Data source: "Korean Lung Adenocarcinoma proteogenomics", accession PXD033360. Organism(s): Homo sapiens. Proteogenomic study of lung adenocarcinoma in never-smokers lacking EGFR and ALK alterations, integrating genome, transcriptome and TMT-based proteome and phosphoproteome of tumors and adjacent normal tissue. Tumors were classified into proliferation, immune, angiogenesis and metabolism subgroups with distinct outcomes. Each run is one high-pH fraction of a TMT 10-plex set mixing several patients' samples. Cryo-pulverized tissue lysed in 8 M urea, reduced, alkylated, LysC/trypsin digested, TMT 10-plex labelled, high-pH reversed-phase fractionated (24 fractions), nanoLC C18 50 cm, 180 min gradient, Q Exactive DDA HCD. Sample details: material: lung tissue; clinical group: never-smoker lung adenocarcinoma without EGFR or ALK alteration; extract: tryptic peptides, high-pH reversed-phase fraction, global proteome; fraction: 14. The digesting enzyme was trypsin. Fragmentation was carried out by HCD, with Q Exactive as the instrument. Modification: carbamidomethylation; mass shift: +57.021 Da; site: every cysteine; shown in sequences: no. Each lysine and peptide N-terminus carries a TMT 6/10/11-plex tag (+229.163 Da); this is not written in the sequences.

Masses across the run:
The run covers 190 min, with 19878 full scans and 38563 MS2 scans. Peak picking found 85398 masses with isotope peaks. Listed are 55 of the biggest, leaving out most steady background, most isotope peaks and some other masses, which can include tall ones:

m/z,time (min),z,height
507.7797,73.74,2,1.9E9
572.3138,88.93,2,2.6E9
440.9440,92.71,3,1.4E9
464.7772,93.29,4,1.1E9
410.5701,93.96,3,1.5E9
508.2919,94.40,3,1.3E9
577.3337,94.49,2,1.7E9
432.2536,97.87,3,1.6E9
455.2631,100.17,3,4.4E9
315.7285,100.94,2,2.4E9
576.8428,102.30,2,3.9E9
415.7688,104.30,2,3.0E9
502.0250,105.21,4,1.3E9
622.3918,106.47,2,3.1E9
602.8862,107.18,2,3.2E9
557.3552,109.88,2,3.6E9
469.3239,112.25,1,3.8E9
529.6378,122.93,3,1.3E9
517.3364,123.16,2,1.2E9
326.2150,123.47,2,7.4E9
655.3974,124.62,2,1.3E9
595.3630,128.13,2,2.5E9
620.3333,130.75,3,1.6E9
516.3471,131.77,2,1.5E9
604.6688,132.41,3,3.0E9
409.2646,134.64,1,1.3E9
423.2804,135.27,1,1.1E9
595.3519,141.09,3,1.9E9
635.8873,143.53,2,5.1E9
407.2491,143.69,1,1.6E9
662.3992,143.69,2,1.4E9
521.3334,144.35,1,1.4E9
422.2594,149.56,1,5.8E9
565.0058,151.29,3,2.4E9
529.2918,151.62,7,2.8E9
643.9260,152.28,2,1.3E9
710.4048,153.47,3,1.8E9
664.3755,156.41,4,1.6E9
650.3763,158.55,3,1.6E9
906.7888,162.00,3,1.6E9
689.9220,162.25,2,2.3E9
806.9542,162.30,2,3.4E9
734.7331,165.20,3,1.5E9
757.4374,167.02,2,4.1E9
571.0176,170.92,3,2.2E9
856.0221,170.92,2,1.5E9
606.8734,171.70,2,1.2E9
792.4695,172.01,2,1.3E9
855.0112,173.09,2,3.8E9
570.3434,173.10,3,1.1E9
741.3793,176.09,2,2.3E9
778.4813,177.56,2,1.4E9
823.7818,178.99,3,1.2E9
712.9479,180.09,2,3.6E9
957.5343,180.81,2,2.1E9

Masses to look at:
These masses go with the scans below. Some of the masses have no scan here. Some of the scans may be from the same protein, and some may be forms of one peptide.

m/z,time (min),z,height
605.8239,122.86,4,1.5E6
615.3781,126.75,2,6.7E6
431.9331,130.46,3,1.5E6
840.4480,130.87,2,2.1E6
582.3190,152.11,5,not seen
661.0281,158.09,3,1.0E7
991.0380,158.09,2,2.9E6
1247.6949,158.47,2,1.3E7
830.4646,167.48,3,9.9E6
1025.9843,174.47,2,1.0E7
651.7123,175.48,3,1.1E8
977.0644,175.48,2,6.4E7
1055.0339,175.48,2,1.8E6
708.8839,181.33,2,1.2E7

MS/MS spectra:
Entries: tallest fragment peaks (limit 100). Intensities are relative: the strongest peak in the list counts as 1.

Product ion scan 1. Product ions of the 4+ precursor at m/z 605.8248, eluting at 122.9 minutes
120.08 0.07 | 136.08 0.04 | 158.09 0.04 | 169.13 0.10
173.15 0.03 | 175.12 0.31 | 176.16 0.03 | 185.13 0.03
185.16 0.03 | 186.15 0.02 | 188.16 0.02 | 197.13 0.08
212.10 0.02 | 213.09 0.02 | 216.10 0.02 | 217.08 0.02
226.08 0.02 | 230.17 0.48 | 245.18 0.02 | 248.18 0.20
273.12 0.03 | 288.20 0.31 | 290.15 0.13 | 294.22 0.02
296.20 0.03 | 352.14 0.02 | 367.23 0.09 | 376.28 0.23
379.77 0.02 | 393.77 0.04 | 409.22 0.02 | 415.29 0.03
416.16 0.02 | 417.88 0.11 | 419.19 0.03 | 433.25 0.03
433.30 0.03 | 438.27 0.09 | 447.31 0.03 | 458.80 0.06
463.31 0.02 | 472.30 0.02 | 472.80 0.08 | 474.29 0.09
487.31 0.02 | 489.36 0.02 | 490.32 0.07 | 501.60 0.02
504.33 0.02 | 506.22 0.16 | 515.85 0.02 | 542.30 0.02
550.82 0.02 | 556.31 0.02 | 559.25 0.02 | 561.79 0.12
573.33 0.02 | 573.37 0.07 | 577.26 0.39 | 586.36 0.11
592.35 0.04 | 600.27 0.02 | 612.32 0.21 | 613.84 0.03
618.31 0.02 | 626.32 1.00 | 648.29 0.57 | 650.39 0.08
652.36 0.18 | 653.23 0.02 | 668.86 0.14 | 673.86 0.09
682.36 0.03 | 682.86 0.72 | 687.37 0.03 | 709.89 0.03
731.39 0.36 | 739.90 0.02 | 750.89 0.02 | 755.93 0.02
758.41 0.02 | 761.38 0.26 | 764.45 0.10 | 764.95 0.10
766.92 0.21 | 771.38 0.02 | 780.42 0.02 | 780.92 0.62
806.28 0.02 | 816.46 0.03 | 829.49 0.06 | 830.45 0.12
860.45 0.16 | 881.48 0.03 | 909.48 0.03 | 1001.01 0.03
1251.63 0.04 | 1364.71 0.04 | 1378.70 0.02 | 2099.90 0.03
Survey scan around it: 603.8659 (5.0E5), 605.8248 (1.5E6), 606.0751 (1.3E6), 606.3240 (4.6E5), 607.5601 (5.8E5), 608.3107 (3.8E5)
Candidates:
1. HAVDGRQEEIPVVIAASEDR (0.99)
Annotation: 175.12 y(1) +R | 290.15 y(2) +D | 419.19 y(3) +E | 506.22 y(4) +S | 577.26 y(5) +A | 648.29 y(6) +A | 761.38 y(7) +I | 860.45 y(8) +V | 367.23 b(1) +H | 438.27 b(2) +A | 652.36 b(4) +VD | 433.25 b(6)++ +GR | 561.79 b(8)++ +QE | 1251.63 b(9) +E | 626.32 b(9)++ | 417.88 b(9)+++ | 1364.71 b(10) +I | 682.86 b(10)++ | 731.39 b(11)++ +P | 780.92 b(12)++ +V | 830.45 b(13)++ +V | 158.09 y(1)-NH3 | 273.12 y(2)-NH3 | 559.25 y(5)-H2O | 673.86 b(10)-H2O++ | 169.13 int. PV-CO | 185.13 int. IA | 197.13 int. PV | 217.08 int. SE | 296.20 int. PVV | 230.17 cleaved tag

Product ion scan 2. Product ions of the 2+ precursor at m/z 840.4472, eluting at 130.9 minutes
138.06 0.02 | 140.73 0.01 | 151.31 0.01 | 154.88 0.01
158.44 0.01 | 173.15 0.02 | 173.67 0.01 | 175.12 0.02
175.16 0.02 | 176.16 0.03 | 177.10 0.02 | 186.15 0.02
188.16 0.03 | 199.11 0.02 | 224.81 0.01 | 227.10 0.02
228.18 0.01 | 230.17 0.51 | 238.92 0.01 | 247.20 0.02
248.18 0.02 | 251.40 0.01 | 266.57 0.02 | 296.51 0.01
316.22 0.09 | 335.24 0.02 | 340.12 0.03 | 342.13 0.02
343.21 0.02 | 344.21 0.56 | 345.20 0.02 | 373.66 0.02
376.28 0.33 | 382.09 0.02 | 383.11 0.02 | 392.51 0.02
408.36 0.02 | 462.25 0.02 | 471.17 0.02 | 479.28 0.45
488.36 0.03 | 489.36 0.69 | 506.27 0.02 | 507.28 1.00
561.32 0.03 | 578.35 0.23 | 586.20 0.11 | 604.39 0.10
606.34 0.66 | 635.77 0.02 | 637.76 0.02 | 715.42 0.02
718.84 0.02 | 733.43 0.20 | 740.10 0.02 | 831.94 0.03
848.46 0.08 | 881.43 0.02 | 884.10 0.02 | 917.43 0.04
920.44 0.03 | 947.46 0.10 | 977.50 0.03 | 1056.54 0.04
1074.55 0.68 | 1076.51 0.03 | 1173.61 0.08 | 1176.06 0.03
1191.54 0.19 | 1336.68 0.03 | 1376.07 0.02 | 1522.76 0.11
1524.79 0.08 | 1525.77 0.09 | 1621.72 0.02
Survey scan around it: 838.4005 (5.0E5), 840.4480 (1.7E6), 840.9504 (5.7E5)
Candidates:
1. NYVPEDEDLK (0.99)
Annotation: 376.28 y(1) +K | 489.36 y(2) +L | 604.39 y(3) +D | 733.43 y(4) +E | 848.46 y(5) +D | 977.50 y(6) +E | 1074.55 y(7) +P | 1173.61 y(8) +V | 1336.68 y(9) +Y | 344.21 b(1) +N | 507.28 b(2) +Y | 606.34 b(3) +V | 947.46 b(6) +PED | 1076.51 b(7) +E | 1191.54 b(8) +D | 715.42 y(4)-H2O | 1056.54 y(7)-H2O | 316.22 a(1) | 479.28 a(2) | 578.35 a(3) | 831.94 precursor-NH3++ | 199.11 int. PE-CO | 227.10 int. PE | 342.13 int. PED | 471.17 int. PEDE | 586.20 int. PEDED | 230.17 cleaved tag

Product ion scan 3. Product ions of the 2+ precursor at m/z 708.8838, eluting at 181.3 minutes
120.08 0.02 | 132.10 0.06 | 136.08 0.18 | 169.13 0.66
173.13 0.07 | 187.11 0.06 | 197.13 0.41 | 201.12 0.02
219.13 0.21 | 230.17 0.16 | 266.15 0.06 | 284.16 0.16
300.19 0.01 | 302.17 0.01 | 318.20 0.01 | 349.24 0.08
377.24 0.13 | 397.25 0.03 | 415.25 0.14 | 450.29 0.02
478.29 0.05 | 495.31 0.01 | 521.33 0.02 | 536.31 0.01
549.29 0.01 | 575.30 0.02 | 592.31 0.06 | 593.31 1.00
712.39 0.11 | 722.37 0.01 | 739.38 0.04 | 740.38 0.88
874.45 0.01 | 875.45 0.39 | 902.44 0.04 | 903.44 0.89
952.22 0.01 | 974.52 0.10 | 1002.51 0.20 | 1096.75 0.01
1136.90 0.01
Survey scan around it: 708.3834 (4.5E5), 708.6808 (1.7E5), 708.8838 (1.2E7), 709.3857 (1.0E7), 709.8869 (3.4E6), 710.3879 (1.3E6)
Candidates:
1. FTDFYVPVSL (0.99)
Annotation: 132.10 y(1) +L | 219.13 y(2) +S | 318.20 y(3) +V | 415.25 y(4) +P | 377.24 b(1) +F | 478.29 b(2) +T | 593.31 b(3) +D | 740.38 b(4) +F | 903.44 b(5) +Y | 1002.51 b(6) +V | 201.12 y(2)-H2O | 300.19 y(3)-H2O | 397.25 y(4)-H2O | 575.30 b(3)-H2O | 722.37 b(4)-H2O | 349.24 a(1) | 450.29 a(2) | 712.39 a(4) | 875.45 a(5) | 974.52 a(6) | 169.13 int. VP-CO | 187.11 int. VS | 197.13 int. VP | 266.15 int. PVS-H2O | 284.16 int. PVS | 120.08 Imm-F | 136.08 Imm-Y | 230.17 cleaved tag

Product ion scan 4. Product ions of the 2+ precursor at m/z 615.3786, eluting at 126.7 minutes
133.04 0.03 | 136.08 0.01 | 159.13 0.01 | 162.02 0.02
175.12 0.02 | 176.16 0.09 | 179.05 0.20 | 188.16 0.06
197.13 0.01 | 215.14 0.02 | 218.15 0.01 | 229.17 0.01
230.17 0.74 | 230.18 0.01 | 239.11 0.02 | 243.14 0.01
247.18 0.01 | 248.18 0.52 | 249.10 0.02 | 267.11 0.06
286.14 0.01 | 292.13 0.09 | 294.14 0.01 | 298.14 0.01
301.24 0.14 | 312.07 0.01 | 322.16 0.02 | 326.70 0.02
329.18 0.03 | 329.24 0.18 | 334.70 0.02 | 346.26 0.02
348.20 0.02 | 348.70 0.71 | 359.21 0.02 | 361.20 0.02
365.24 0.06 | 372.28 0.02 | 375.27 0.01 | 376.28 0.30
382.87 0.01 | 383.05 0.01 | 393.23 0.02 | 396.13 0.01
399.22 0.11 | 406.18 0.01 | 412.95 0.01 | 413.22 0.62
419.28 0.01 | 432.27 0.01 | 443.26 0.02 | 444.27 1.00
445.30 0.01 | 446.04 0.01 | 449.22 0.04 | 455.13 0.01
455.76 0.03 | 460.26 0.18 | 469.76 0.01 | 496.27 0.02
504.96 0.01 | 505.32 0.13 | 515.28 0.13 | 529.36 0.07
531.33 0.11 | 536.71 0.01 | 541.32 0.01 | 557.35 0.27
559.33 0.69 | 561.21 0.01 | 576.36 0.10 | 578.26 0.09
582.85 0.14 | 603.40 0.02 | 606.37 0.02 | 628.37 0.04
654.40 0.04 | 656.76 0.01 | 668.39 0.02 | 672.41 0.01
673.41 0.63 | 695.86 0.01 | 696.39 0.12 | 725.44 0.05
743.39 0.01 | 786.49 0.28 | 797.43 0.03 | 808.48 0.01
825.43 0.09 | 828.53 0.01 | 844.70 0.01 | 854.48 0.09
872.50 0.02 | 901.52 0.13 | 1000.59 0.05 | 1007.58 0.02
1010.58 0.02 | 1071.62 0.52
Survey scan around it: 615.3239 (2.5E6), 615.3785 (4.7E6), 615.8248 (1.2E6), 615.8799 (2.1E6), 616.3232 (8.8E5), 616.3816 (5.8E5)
Candidates:
1. VDLPAEK (0.99)
Annotation: 376.28 y(1) +K | 505.32 y(2) +E | 576.36 y(3) +A | 673.41 y(4) +P | 786.49 y(5) +L | 901.52 y(6) +D | 329.24 b(1) +V | 444.27 b(2) +D | 557.35 b(3) +L | 654.40 b(4) +P | 725.44 b(5) +A | 854.48 b(6) +E | 559.33 y(3)-NH3 | 301.24 a(1) | 529.36 a(3) | 606.37 precursor-H2O++ | 298.14 int. PAE | 230.17 cleaved tag

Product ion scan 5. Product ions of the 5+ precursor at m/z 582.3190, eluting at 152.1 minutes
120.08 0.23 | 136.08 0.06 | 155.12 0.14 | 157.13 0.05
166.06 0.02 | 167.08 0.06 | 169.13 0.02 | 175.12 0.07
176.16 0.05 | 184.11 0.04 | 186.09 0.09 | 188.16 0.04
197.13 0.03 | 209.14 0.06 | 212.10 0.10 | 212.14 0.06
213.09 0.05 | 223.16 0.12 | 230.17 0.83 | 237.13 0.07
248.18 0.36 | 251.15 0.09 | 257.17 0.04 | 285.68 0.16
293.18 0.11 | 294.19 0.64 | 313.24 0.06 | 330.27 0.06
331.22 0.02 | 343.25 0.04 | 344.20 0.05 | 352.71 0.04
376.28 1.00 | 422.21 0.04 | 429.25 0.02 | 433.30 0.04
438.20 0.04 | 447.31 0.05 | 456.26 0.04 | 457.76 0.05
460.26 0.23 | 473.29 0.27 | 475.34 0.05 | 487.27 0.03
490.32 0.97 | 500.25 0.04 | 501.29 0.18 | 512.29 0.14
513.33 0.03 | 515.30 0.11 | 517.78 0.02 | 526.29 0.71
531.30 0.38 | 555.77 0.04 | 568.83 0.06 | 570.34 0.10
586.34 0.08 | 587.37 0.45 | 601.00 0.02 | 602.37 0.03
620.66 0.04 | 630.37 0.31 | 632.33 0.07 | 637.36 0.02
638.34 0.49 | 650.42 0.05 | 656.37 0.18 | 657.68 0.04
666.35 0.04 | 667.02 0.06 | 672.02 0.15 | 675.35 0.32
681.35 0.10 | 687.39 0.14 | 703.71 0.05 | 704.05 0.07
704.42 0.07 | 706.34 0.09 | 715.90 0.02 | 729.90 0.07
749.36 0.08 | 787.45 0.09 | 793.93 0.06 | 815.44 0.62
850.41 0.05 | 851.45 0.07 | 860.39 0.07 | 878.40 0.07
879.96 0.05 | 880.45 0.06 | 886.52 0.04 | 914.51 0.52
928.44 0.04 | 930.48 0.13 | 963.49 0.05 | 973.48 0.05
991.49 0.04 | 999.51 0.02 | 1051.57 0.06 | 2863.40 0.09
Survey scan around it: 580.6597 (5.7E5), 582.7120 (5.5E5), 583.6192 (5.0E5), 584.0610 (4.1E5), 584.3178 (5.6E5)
Candidates:
1. TEAVGQVHIFFQDGM[Oxidation]VTLTPNK as its M+1 isotope (0.90)
Annotation: 376.28 y(1) +K | 490.32 y(2) +N | 587.37 y(3) +P | 294.19 y(3)++ | 331.22 b(1) +T | 460.26 b(2) +E | 531.30 b(3) +A | 630.37 b(4) +V | 687.39 b(5) +G | 815.44 b(6) +Q | 914.51 b(7) +V | 1051.57 b(8) +H | 526.29 b(8)++ | 656.37 b(10)++ +IF | 729.90 b(11)++ +F | 793.93 b(12)++ +Q | 851.45 b(13)++ +D | 879.96 b(14)++ +G | 473.29 y(2)-NH3 | 570.34 y(3)-NH3 | 285.68 y(3)-NH3++ | 517.78 b(8)-NH3++ | 602.37 a(4) | 787.45 a(6) | 886.52 a(7) | 184.11 int. PN-CO | 186.09 int. GQ | 209.14 int. VH-CO | 212.10 int. PN | 223.16 int. HI-CO | 237.13 int. VH | 251.15 int. HI | 422.21 int. GQVH | 120.08 Imm-F | 230.17 cleaved tag | 880.45 b(14)++ isotope

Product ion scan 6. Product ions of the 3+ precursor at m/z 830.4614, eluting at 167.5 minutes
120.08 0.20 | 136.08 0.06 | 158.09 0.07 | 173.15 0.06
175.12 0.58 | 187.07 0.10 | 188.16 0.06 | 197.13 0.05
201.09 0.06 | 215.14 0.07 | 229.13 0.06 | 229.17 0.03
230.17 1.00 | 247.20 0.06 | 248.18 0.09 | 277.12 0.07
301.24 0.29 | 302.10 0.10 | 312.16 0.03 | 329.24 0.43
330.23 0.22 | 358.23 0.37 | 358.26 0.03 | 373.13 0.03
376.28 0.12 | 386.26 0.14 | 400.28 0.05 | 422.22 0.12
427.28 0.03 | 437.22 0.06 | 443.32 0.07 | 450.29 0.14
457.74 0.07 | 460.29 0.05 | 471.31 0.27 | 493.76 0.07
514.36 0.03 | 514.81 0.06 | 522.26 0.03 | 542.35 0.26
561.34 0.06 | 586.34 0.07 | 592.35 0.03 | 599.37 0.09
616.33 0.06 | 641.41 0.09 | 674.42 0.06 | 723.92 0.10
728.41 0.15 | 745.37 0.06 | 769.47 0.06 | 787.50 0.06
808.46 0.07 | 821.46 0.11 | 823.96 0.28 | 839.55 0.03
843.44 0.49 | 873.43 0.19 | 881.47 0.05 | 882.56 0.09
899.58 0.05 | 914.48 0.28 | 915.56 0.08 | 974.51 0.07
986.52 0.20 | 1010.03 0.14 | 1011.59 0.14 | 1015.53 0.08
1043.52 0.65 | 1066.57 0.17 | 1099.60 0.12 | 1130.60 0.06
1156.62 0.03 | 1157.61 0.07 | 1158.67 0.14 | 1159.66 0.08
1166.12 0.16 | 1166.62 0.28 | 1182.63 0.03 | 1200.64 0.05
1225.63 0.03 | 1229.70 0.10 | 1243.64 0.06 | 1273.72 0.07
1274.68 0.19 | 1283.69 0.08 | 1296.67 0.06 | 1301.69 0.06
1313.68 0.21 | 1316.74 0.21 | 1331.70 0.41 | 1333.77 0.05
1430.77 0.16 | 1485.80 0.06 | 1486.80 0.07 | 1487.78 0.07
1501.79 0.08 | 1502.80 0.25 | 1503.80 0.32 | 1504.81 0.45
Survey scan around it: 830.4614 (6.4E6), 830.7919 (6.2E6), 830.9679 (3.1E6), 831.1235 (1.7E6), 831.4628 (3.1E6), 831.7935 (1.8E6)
Candidates:
1. QLAGEDAEISAFELQTILRR (0.90)
Annotation: 175.12 y(1) +R | 899.58 y(7) | 450.29 y(7)++ | 514.81 y(8)++ +E | 1333.77 y(11) +SAF | 723.92 y(12)++ +I | 823.96 y(14)++ +AE | 881.47 y(15)++ +D | 974.51 y(17)++ +GE | 1010.03 y(18)++ +A | 1066.57 y(19)++ +L | 358.23 b(1) +Q | 471.31 b(2) +L | 542.35 b(3) +A | 599.37 b(4) +G | 728.41 b(5) +E | 843.44 b(6) +D | 914.48 b(7) +A | 1043.52 b(8) +E | 1243.64 b(10) +IS | 158.09 y(1)-NH3 | 427.28 y(3)-NH3 | 641.41 y(5)-NH3 | 769.47 y(6)-NH3 | 882.56 y(7)-NH3 | 1011.59 y(8)-NH3 | 1158.67 y(9)-NH3 | 1229.70 y(10)-NH3 | 1316.74 y(11)-NH3 | 1225.63 b(10)-H2O | 1296.67 b(11)-H2O | 330.23 a(1) | 443.32 a(2) | 1015.53 a(8) | 187.07 int. GE | 197.13 int. TI-H2O | 201.09 int. AE | 215.14 int. TI | 277.12 int. FE | 302.10 int. GED | 373.13 int. AGED | 120.08 Imm-F | 230.17 cleaved tag

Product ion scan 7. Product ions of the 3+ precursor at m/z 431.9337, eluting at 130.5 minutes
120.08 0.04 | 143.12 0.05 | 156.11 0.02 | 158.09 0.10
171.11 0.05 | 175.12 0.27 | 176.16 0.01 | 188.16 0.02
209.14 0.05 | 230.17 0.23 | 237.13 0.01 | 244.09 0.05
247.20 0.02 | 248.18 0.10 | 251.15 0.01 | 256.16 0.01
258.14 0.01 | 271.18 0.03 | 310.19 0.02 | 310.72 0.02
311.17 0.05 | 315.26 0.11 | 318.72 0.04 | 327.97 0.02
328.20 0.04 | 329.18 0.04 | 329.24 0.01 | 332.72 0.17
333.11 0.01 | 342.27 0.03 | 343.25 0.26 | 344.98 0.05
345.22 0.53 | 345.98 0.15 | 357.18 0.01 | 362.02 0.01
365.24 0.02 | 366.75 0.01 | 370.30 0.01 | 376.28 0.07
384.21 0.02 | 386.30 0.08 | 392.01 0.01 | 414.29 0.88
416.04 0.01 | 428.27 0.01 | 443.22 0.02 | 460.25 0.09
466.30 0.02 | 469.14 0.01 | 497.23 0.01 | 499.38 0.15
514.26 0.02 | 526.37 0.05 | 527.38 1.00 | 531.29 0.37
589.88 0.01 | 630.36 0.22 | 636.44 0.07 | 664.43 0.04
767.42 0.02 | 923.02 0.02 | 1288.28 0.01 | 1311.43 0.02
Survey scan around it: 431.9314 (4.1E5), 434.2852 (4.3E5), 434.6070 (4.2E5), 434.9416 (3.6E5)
Candidates:
1. IALHVADGLR (0.99)
Annotation: 175.12 y(1) +R | 345.22 y(3) +GL | 460.25 y(4) +D | 531.29 y(5) +A | 630.36 y(6) +V | 767.42 y(7) +H | 384.21 y(7)++ | 343.25 b(1) +I | 414.29 b(2) +A | 527.38 b(3) +L | 664.43 b(4) +H | 332.72 b(4)++ | 158.09 y(1)-NH3 | 271.18 y(2)-NH3 | 328.20 y(3)-NH3 | 443.22 y(4)-NH3 | 514.26 y(5)-NH3 | 315.26 a(1) | 386.30 a(2) | 499.38 a(3) | 636.44 a(4) | 143.12 int. VA-CO | 171.11 int. VA | 209.14 int. HV-CO | 237.13 int. HV | 244.09 int. ADG | 251.15 int. LH | 357.18 int. ADGL | 230.17 cleaved tag

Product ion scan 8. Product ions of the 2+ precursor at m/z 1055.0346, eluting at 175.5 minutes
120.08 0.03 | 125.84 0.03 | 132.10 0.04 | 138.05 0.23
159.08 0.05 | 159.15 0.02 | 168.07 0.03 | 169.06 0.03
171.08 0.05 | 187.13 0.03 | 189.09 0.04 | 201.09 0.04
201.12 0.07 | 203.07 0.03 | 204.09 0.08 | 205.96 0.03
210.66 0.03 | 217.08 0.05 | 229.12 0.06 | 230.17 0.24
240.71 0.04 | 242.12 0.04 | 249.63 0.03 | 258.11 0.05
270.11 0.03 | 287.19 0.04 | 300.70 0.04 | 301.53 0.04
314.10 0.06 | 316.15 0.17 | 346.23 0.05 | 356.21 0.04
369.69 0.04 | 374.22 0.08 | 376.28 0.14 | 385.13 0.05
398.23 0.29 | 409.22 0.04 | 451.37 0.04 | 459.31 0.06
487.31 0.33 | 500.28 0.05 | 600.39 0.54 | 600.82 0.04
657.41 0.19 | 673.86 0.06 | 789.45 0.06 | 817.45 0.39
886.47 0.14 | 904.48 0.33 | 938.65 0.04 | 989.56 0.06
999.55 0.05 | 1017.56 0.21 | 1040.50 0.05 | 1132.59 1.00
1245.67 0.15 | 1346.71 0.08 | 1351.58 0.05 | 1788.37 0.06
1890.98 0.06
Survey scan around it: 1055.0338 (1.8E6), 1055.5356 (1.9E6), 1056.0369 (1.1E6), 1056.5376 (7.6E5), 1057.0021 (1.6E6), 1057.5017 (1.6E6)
Candidates:
1. GSLLGCSIDITSAADSEAI (0.99)
Annotation: 132.10 y(1) +I | 287.19 b(1) +G | 374.22 b(2) +S | 487.31 b(3) +L | 600.39 b(4) +L | 657.41 b(5) +G | 817.45 b(6) +C | 904.48 b(7) +S | 1017.56 b(8) +I | 1132.59 b(9) +D | 1245.67 b(10) +I | 1346.71 b(11) +T | 356.21 b(2)-H2O | 886.47 b(7)-H2O | 999.55 b(8)-H2O | 346.23 a(2) | 459.31 a(3) | 789.45 a(6) | 989.56 a(8) | 159.08 int. SA | 171.08 int. TS-H2O | 189.09 int. TS | 201.09 int. EA | 201.12 int. SL | 203.07 int. DS | 217.08 int. SE | 229.12 int. ID | 258.11 int. AAD | 316.15 int. SID | 230.17 cleaved tag

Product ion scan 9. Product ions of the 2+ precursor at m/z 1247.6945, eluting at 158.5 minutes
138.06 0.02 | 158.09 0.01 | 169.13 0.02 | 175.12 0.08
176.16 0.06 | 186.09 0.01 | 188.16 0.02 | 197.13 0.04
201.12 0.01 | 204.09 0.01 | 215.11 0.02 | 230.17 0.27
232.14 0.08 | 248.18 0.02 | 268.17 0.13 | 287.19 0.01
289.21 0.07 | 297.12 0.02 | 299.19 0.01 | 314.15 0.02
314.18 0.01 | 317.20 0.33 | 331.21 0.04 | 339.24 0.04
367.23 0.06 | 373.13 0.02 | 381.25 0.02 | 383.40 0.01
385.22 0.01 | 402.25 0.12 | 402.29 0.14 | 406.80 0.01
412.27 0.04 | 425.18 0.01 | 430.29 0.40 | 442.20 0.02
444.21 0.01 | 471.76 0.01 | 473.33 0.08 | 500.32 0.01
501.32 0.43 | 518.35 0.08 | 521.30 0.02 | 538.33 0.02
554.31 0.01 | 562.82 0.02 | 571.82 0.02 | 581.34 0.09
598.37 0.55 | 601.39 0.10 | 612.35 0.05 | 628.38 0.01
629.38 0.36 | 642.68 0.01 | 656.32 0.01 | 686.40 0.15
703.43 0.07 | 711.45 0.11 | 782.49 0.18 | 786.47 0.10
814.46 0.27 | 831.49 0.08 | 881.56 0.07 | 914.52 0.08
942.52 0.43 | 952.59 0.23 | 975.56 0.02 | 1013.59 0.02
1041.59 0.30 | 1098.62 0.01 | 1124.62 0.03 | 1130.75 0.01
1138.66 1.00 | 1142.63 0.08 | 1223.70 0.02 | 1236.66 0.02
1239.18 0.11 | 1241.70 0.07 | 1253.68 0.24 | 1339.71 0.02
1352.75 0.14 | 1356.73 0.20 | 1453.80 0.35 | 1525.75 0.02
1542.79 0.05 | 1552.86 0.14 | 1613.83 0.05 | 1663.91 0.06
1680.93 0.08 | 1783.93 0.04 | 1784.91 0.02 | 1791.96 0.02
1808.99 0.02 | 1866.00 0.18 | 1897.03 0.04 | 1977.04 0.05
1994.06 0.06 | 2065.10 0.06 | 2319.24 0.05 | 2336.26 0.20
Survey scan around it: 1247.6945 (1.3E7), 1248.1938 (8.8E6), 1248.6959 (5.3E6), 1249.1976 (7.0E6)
Candidates:
1. SLAQGQQVTVDGEAVALPVAVGR (0.99)
Annotation: 175.12 y(1) +R | 232.14 y(2) +G | 331.21 y(3) +V | 402.25 y(4) +A | 598.37 y(6) +PV | 711.45 y(7) +L | 782.49 y(8) +A | 881.56 y(9) +V | 952.59 y(10) +A | 1138.66 y(12) +GE | 1253.68 y(13) +D | 1352.75 y(14) +V | 1453.80 y(15) +T | 1552.86 y(16) +V | 1680.93 y(17) +Q | 1808.99 y(18) +Q | 1866.00 y(19) +G | 2065.10 y(21) +AQ | 317.20 b(1) +S | 430.29 b(2) +L | 501.32 b(3) +A | 629.38 b(4) +Q | 686.40 b(5) +G | 814.46 b(6) +Q | 942.52 b(7) +Q | 1041.59 b(8) +V | 1142.63 b(9) +T | 1241.70 b(10) +V | 1356.73 b(11) +D | 1542.79 b(13) +GE | 1613.83 b(14) +A | 1783.93 b(16) +VA | 1897.03 b(17) +L | 1994.06 b(18) +P | 158.09 y(1)-NH3 | 215.11 y(2)-NH3 | 314.18 y(3)-NH3 | 385.22 y(4)-NH3 | 581.34 y(6)-NH3 | 1236.66 y(13)-NH3 | 1663.91 y(17)-NH3 | 1791.96 y(18)-NH3 | 412.27 b(2)-H2O | 612.35 b(4)-NH3 | 1124.62 b(9)-H2O | 1223.70 b(10)-H2O | 1339.71 b(11)-NH3 | 1977.04 b(18)-NH3 | 289.21 a(1) | 402.29 a(2) | 473.33 a(3) | 601.39 a(4) | 786.47 a(6) | 914.52 a(7) | 1013.59 a(8) | 1239.18 precursor-NH3++ | 169.13 int. PV-CO | 186.09 int. QG | 197.13 int. PV | 201.12 int. VT | 268.17 int. PVA | 314.15 int. QGQ | 367.23 int. PVAV | 373.13 int. DGEA | 381.25 int. VALP | 442.20 int. QGQQ | 230.17 cleaved tag

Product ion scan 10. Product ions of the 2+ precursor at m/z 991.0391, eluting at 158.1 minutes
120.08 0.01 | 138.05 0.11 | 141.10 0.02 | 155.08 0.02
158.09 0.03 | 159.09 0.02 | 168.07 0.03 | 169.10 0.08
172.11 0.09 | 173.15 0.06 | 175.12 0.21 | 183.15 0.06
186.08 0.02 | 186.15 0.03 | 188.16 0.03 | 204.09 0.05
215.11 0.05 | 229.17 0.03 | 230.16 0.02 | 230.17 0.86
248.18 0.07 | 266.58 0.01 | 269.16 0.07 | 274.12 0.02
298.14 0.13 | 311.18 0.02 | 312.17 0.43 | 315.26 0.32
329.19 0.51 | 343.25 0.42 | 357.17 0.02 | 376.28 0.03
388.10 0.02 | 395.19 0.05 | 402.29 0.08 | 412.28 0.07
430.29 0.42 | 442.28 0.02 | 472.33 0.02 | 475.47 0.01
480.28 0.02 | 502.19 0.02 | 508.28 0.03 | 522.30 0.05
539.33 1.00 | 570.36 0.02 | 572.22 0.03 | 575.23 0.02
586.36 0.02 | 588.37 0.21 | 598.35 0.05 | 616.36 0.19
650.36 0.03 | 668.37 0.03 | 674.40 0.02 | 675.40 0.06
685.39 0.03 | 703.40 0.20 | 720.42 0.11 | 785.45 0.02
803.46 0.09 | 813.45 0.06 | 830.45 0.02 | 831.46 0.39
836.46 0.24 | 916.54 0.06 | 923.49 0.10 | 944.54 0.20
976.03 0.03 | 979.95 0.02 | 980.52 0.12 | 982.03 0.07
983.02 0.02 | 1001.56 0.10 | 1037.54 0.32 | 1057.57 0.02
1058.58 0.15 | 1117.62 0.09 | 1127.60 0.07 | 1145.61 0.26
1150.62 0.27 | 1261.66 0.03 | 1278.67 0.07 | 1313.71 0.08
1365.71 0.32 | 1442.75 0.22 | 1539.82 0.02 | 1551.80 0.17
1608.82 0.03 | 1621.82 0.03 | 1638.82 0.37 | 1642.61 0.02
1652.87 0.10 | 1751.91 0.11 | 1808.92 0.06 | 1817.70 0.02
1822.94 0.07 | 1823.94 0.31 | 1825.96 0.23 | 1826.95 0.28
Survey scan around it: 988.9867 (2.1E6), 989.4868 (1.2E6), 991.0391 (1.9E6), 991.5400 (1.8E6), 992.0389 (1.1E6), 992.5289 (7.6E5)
Candidates:
1. LSWSQLGGSPAEPIPGR (0.99)
Annotation: 175.12 y(1) +R | 329.19 y(3) +PG | 442.28 y(4) +I | 539.33 y(5) +P | 668.37 y(6) +E | 836.46 y(8) +PA | 923.49 y(9) +S | 980.52 y(10) +G | 1037.54 y(11) +G | 1150.62 y(12) +L | 1278.67 y(13) +Q | 1365.71 y(14) +S | 1551.80 y(15) +W | 1638.82 y(16) +S | 343.25 b(1) +L | 430.29 b(2) +S | 616.36 b(3) +W | 703.40 b(4) +S | 831.46 b(5) +Q | 944.54 b(6) +L | 1001.56 b(7) +G | 1058.58 b(8) +G | 1145.61 b(9) +S | 1313.71 b(11) +PA | 1442.75 b(12) +E | 1652.87 b(14) +PI | 158.09 y(1)-NH3 | 215.11 y(2)-NH3 | 311.18 y(3)-H2O | 312.17 y(3)-NH3 | 522.30 y(5)-NH3 | 650.36 y(6)-H2O | 1261.66 y(13)-NH3 | 412.28 b(2)-H2O | 598.35 b(3)-H2O | 685.39 b(4)-H2O | 813.45 b(5)-H2O | 1127.60 b(9)-H2O | 315.26 a(1) | 402.29 a(2) | 588.37 a(3) | 675.40 a(4) | 803.46 a(5) | 916.54 a(6) | 1117.62 a(9) | 982.03 precursor-H2O++ | 141.10 int. PA-CO | 155.08 int. PG | 169.10 int. PA | 274.12 int. SW | 298.14 int. PAE | 395.19 int. PAEP | 508.28 int. PAEPI | 159.09 Imm-W | 230.17 cleaved tag

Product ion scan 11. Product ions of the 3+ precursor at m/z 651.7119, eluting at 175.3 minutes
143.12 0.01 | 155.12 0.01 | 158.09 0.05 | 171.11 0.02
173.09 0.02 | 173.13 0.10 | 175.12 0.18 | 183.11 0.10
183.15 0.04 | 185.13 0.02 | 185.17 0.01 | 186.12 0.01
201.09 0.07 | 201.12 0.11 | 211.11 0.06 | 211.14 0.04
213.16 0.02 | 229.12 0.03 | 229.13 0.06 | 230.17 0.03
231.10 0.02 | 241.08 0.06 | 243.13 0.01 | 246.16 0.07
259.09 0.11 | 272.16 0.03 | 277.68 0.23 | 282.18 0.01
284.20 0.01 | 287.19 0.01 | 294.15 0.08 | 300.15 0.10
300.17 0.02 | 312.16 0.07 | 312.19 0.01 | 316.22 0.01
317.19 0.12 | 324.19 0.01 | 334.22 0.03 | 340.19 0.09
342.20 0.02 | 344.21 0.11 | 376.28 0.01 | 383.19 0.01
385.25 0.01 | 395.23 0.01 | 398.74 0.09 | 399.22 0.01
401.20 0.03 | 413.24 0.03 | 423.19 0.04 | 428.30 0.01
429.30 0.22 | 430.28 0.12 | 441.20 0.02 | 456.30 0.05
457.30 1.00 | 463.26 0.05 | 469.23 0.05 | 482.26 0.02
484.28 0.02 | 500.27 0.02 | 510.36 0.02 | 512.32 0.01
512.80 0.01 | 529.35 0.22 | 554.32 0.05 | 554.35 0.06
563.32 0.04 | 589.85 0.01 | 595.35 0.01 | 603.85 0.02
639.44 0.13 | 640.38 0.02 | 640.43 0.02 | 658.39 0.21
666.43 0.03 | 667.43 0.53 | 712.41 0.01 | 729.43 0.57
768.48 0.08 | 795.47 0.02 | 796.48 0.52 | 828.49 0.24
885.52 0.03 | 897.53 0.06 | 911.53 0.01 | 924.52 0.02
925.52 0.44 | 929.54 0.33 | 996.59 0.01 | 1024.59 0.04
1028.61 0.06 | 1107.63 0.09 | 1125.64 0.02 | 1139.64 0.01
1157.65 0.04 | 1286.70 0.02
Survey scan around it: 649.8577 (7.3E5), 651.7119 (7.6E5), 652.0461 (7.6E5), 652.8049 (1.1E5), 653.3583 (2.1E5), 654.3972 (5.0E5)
Candidates:
1. GGLPLEEVTVAEVLAAR (0.99)
Annotation: 175.12 y(1) +R | 246.16 y(2) +A | 317.19 y(3) +A | 430.28 y(4) +L | 529.35 y(5) +V | 658.39 y(6) +E | 729.43 y(7) +A | 828.49 y(8) +V | 929.54 y(9) +T | 1028.61 y(10) +V | 1157.65 y(11) +E | 1286.70 y(12) +E | 287.19 b(1) +G | 344.21 b(2) +G | 457.30 b(3) +L | 554.35 b(4) +P | 667.43 b(5) +L | 796.48 b(6) +E | 925.52 b(7) +E | 1024.59 b(8) +V | 1125.64 b(9) +T | 158.09 y(1)-NH3 | 229.13 y(2)-NH3 | 300.17 y(3)-NH3 | 512.32 y(5)-NH3 | 640.38 y(6)-H2O | 911.53 y(9)-H2O | 1139.64 y(11)-H2O | 1107.63 b(9)-H2O | 316.22 a(2) | 429.30 a(3) | 639.44 a(5) | 768.48 a(6) | 897.53 a(7) | 996.59 a(8) | 143.12 int. GL-CO | 171.11 int. GL | 173.09 int. AE-CO | 173.13 int. VT-CO | 183.11 int. VT-H2O | 183.15 int. LP-CO | 185.13 int. LA | 185.17 int. VL-CO | 201.09 int. AE | 201.12 int. VT | 211.11 int. EV-H2O | 211.14 int. LP | 213.16 int. VL | 229.12 int. EV | 231.10 int. EE-CO | 241.08 int. EE-H2O | 243.13 int. LE | 259.09 int. EE | 272.16 int. TVA | 284.20 int. VLA | 300.15 int. VAE | 324.19 int. EVL-H2O | 340.19 int. PLE | 342.20 int. EVL | 399.22 int. VAEV | 401.20 int. TVAE | 469.23 int. PLEE | 230.17 cleaved tag

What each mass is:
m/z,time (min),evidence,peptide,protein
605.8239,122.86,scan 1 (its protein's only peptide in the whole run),HAVDGRQEEIPVVIAASEDR,GLT8D1 (rests on one peptide)
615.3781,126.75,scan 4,VDLPAEK,FCGBP
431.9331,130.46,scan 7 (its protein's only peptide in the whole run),IALHVADGLR,LRRK2 (rests on one peptide)
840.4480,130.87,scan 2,NYVPEDEDLK,CCDC12
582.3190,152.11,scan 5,TEAVGQVHIFFQDGM[Oxidation]VTLTPNK as its M+1 isotope,FCGBP
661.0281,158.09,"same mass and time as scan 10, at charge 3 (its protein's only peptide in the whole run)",LSWSQLGGSPAEPIPGR,BCAM (rests on one peptide)
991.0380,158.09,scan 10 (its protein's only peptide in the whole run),LSWSQLGGSPAEPIPGR,BCAM (rests on one peptide)
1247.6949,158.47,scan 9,SLAQGQQVTVDGEAVALPVAVGR,FCGBP
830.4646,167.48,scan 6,QLAGEDAEISAFELQTILRR,CAPN2
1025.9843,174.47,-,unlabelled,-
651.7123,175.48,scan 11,GGLPLEEVTVAEVLAAR,ARSA
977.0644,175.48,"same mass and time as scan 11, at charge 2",GGLPLEEVTVAEVLAAR,ARSA
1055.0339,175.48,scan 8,GSLLGCSIDITSAADSEAI,CAPN2
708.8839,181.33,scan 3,FTDFYVPVSL,ARSA

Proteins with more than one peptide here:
- Scans 3 and 11: 2 peptides of Arylsulfatase A (ARSA, P15289). These scans cover residues 59-68 and 98-114 of its 507 residues.
- Scans 4, 5 and 9: 3 peptides of IgGFc-binding protein (FCGBP, Q9Y6R7). These scans cover residues 4920-4942, 5288-5309 and 5318-5324 of its 5405 residues.
- Scans 6 and 8: 2 peptides of Calpain-2 catalytic subunit (CAPN2, P17655). These scans cover residues 235-253 and 540-559 of its 700 residues.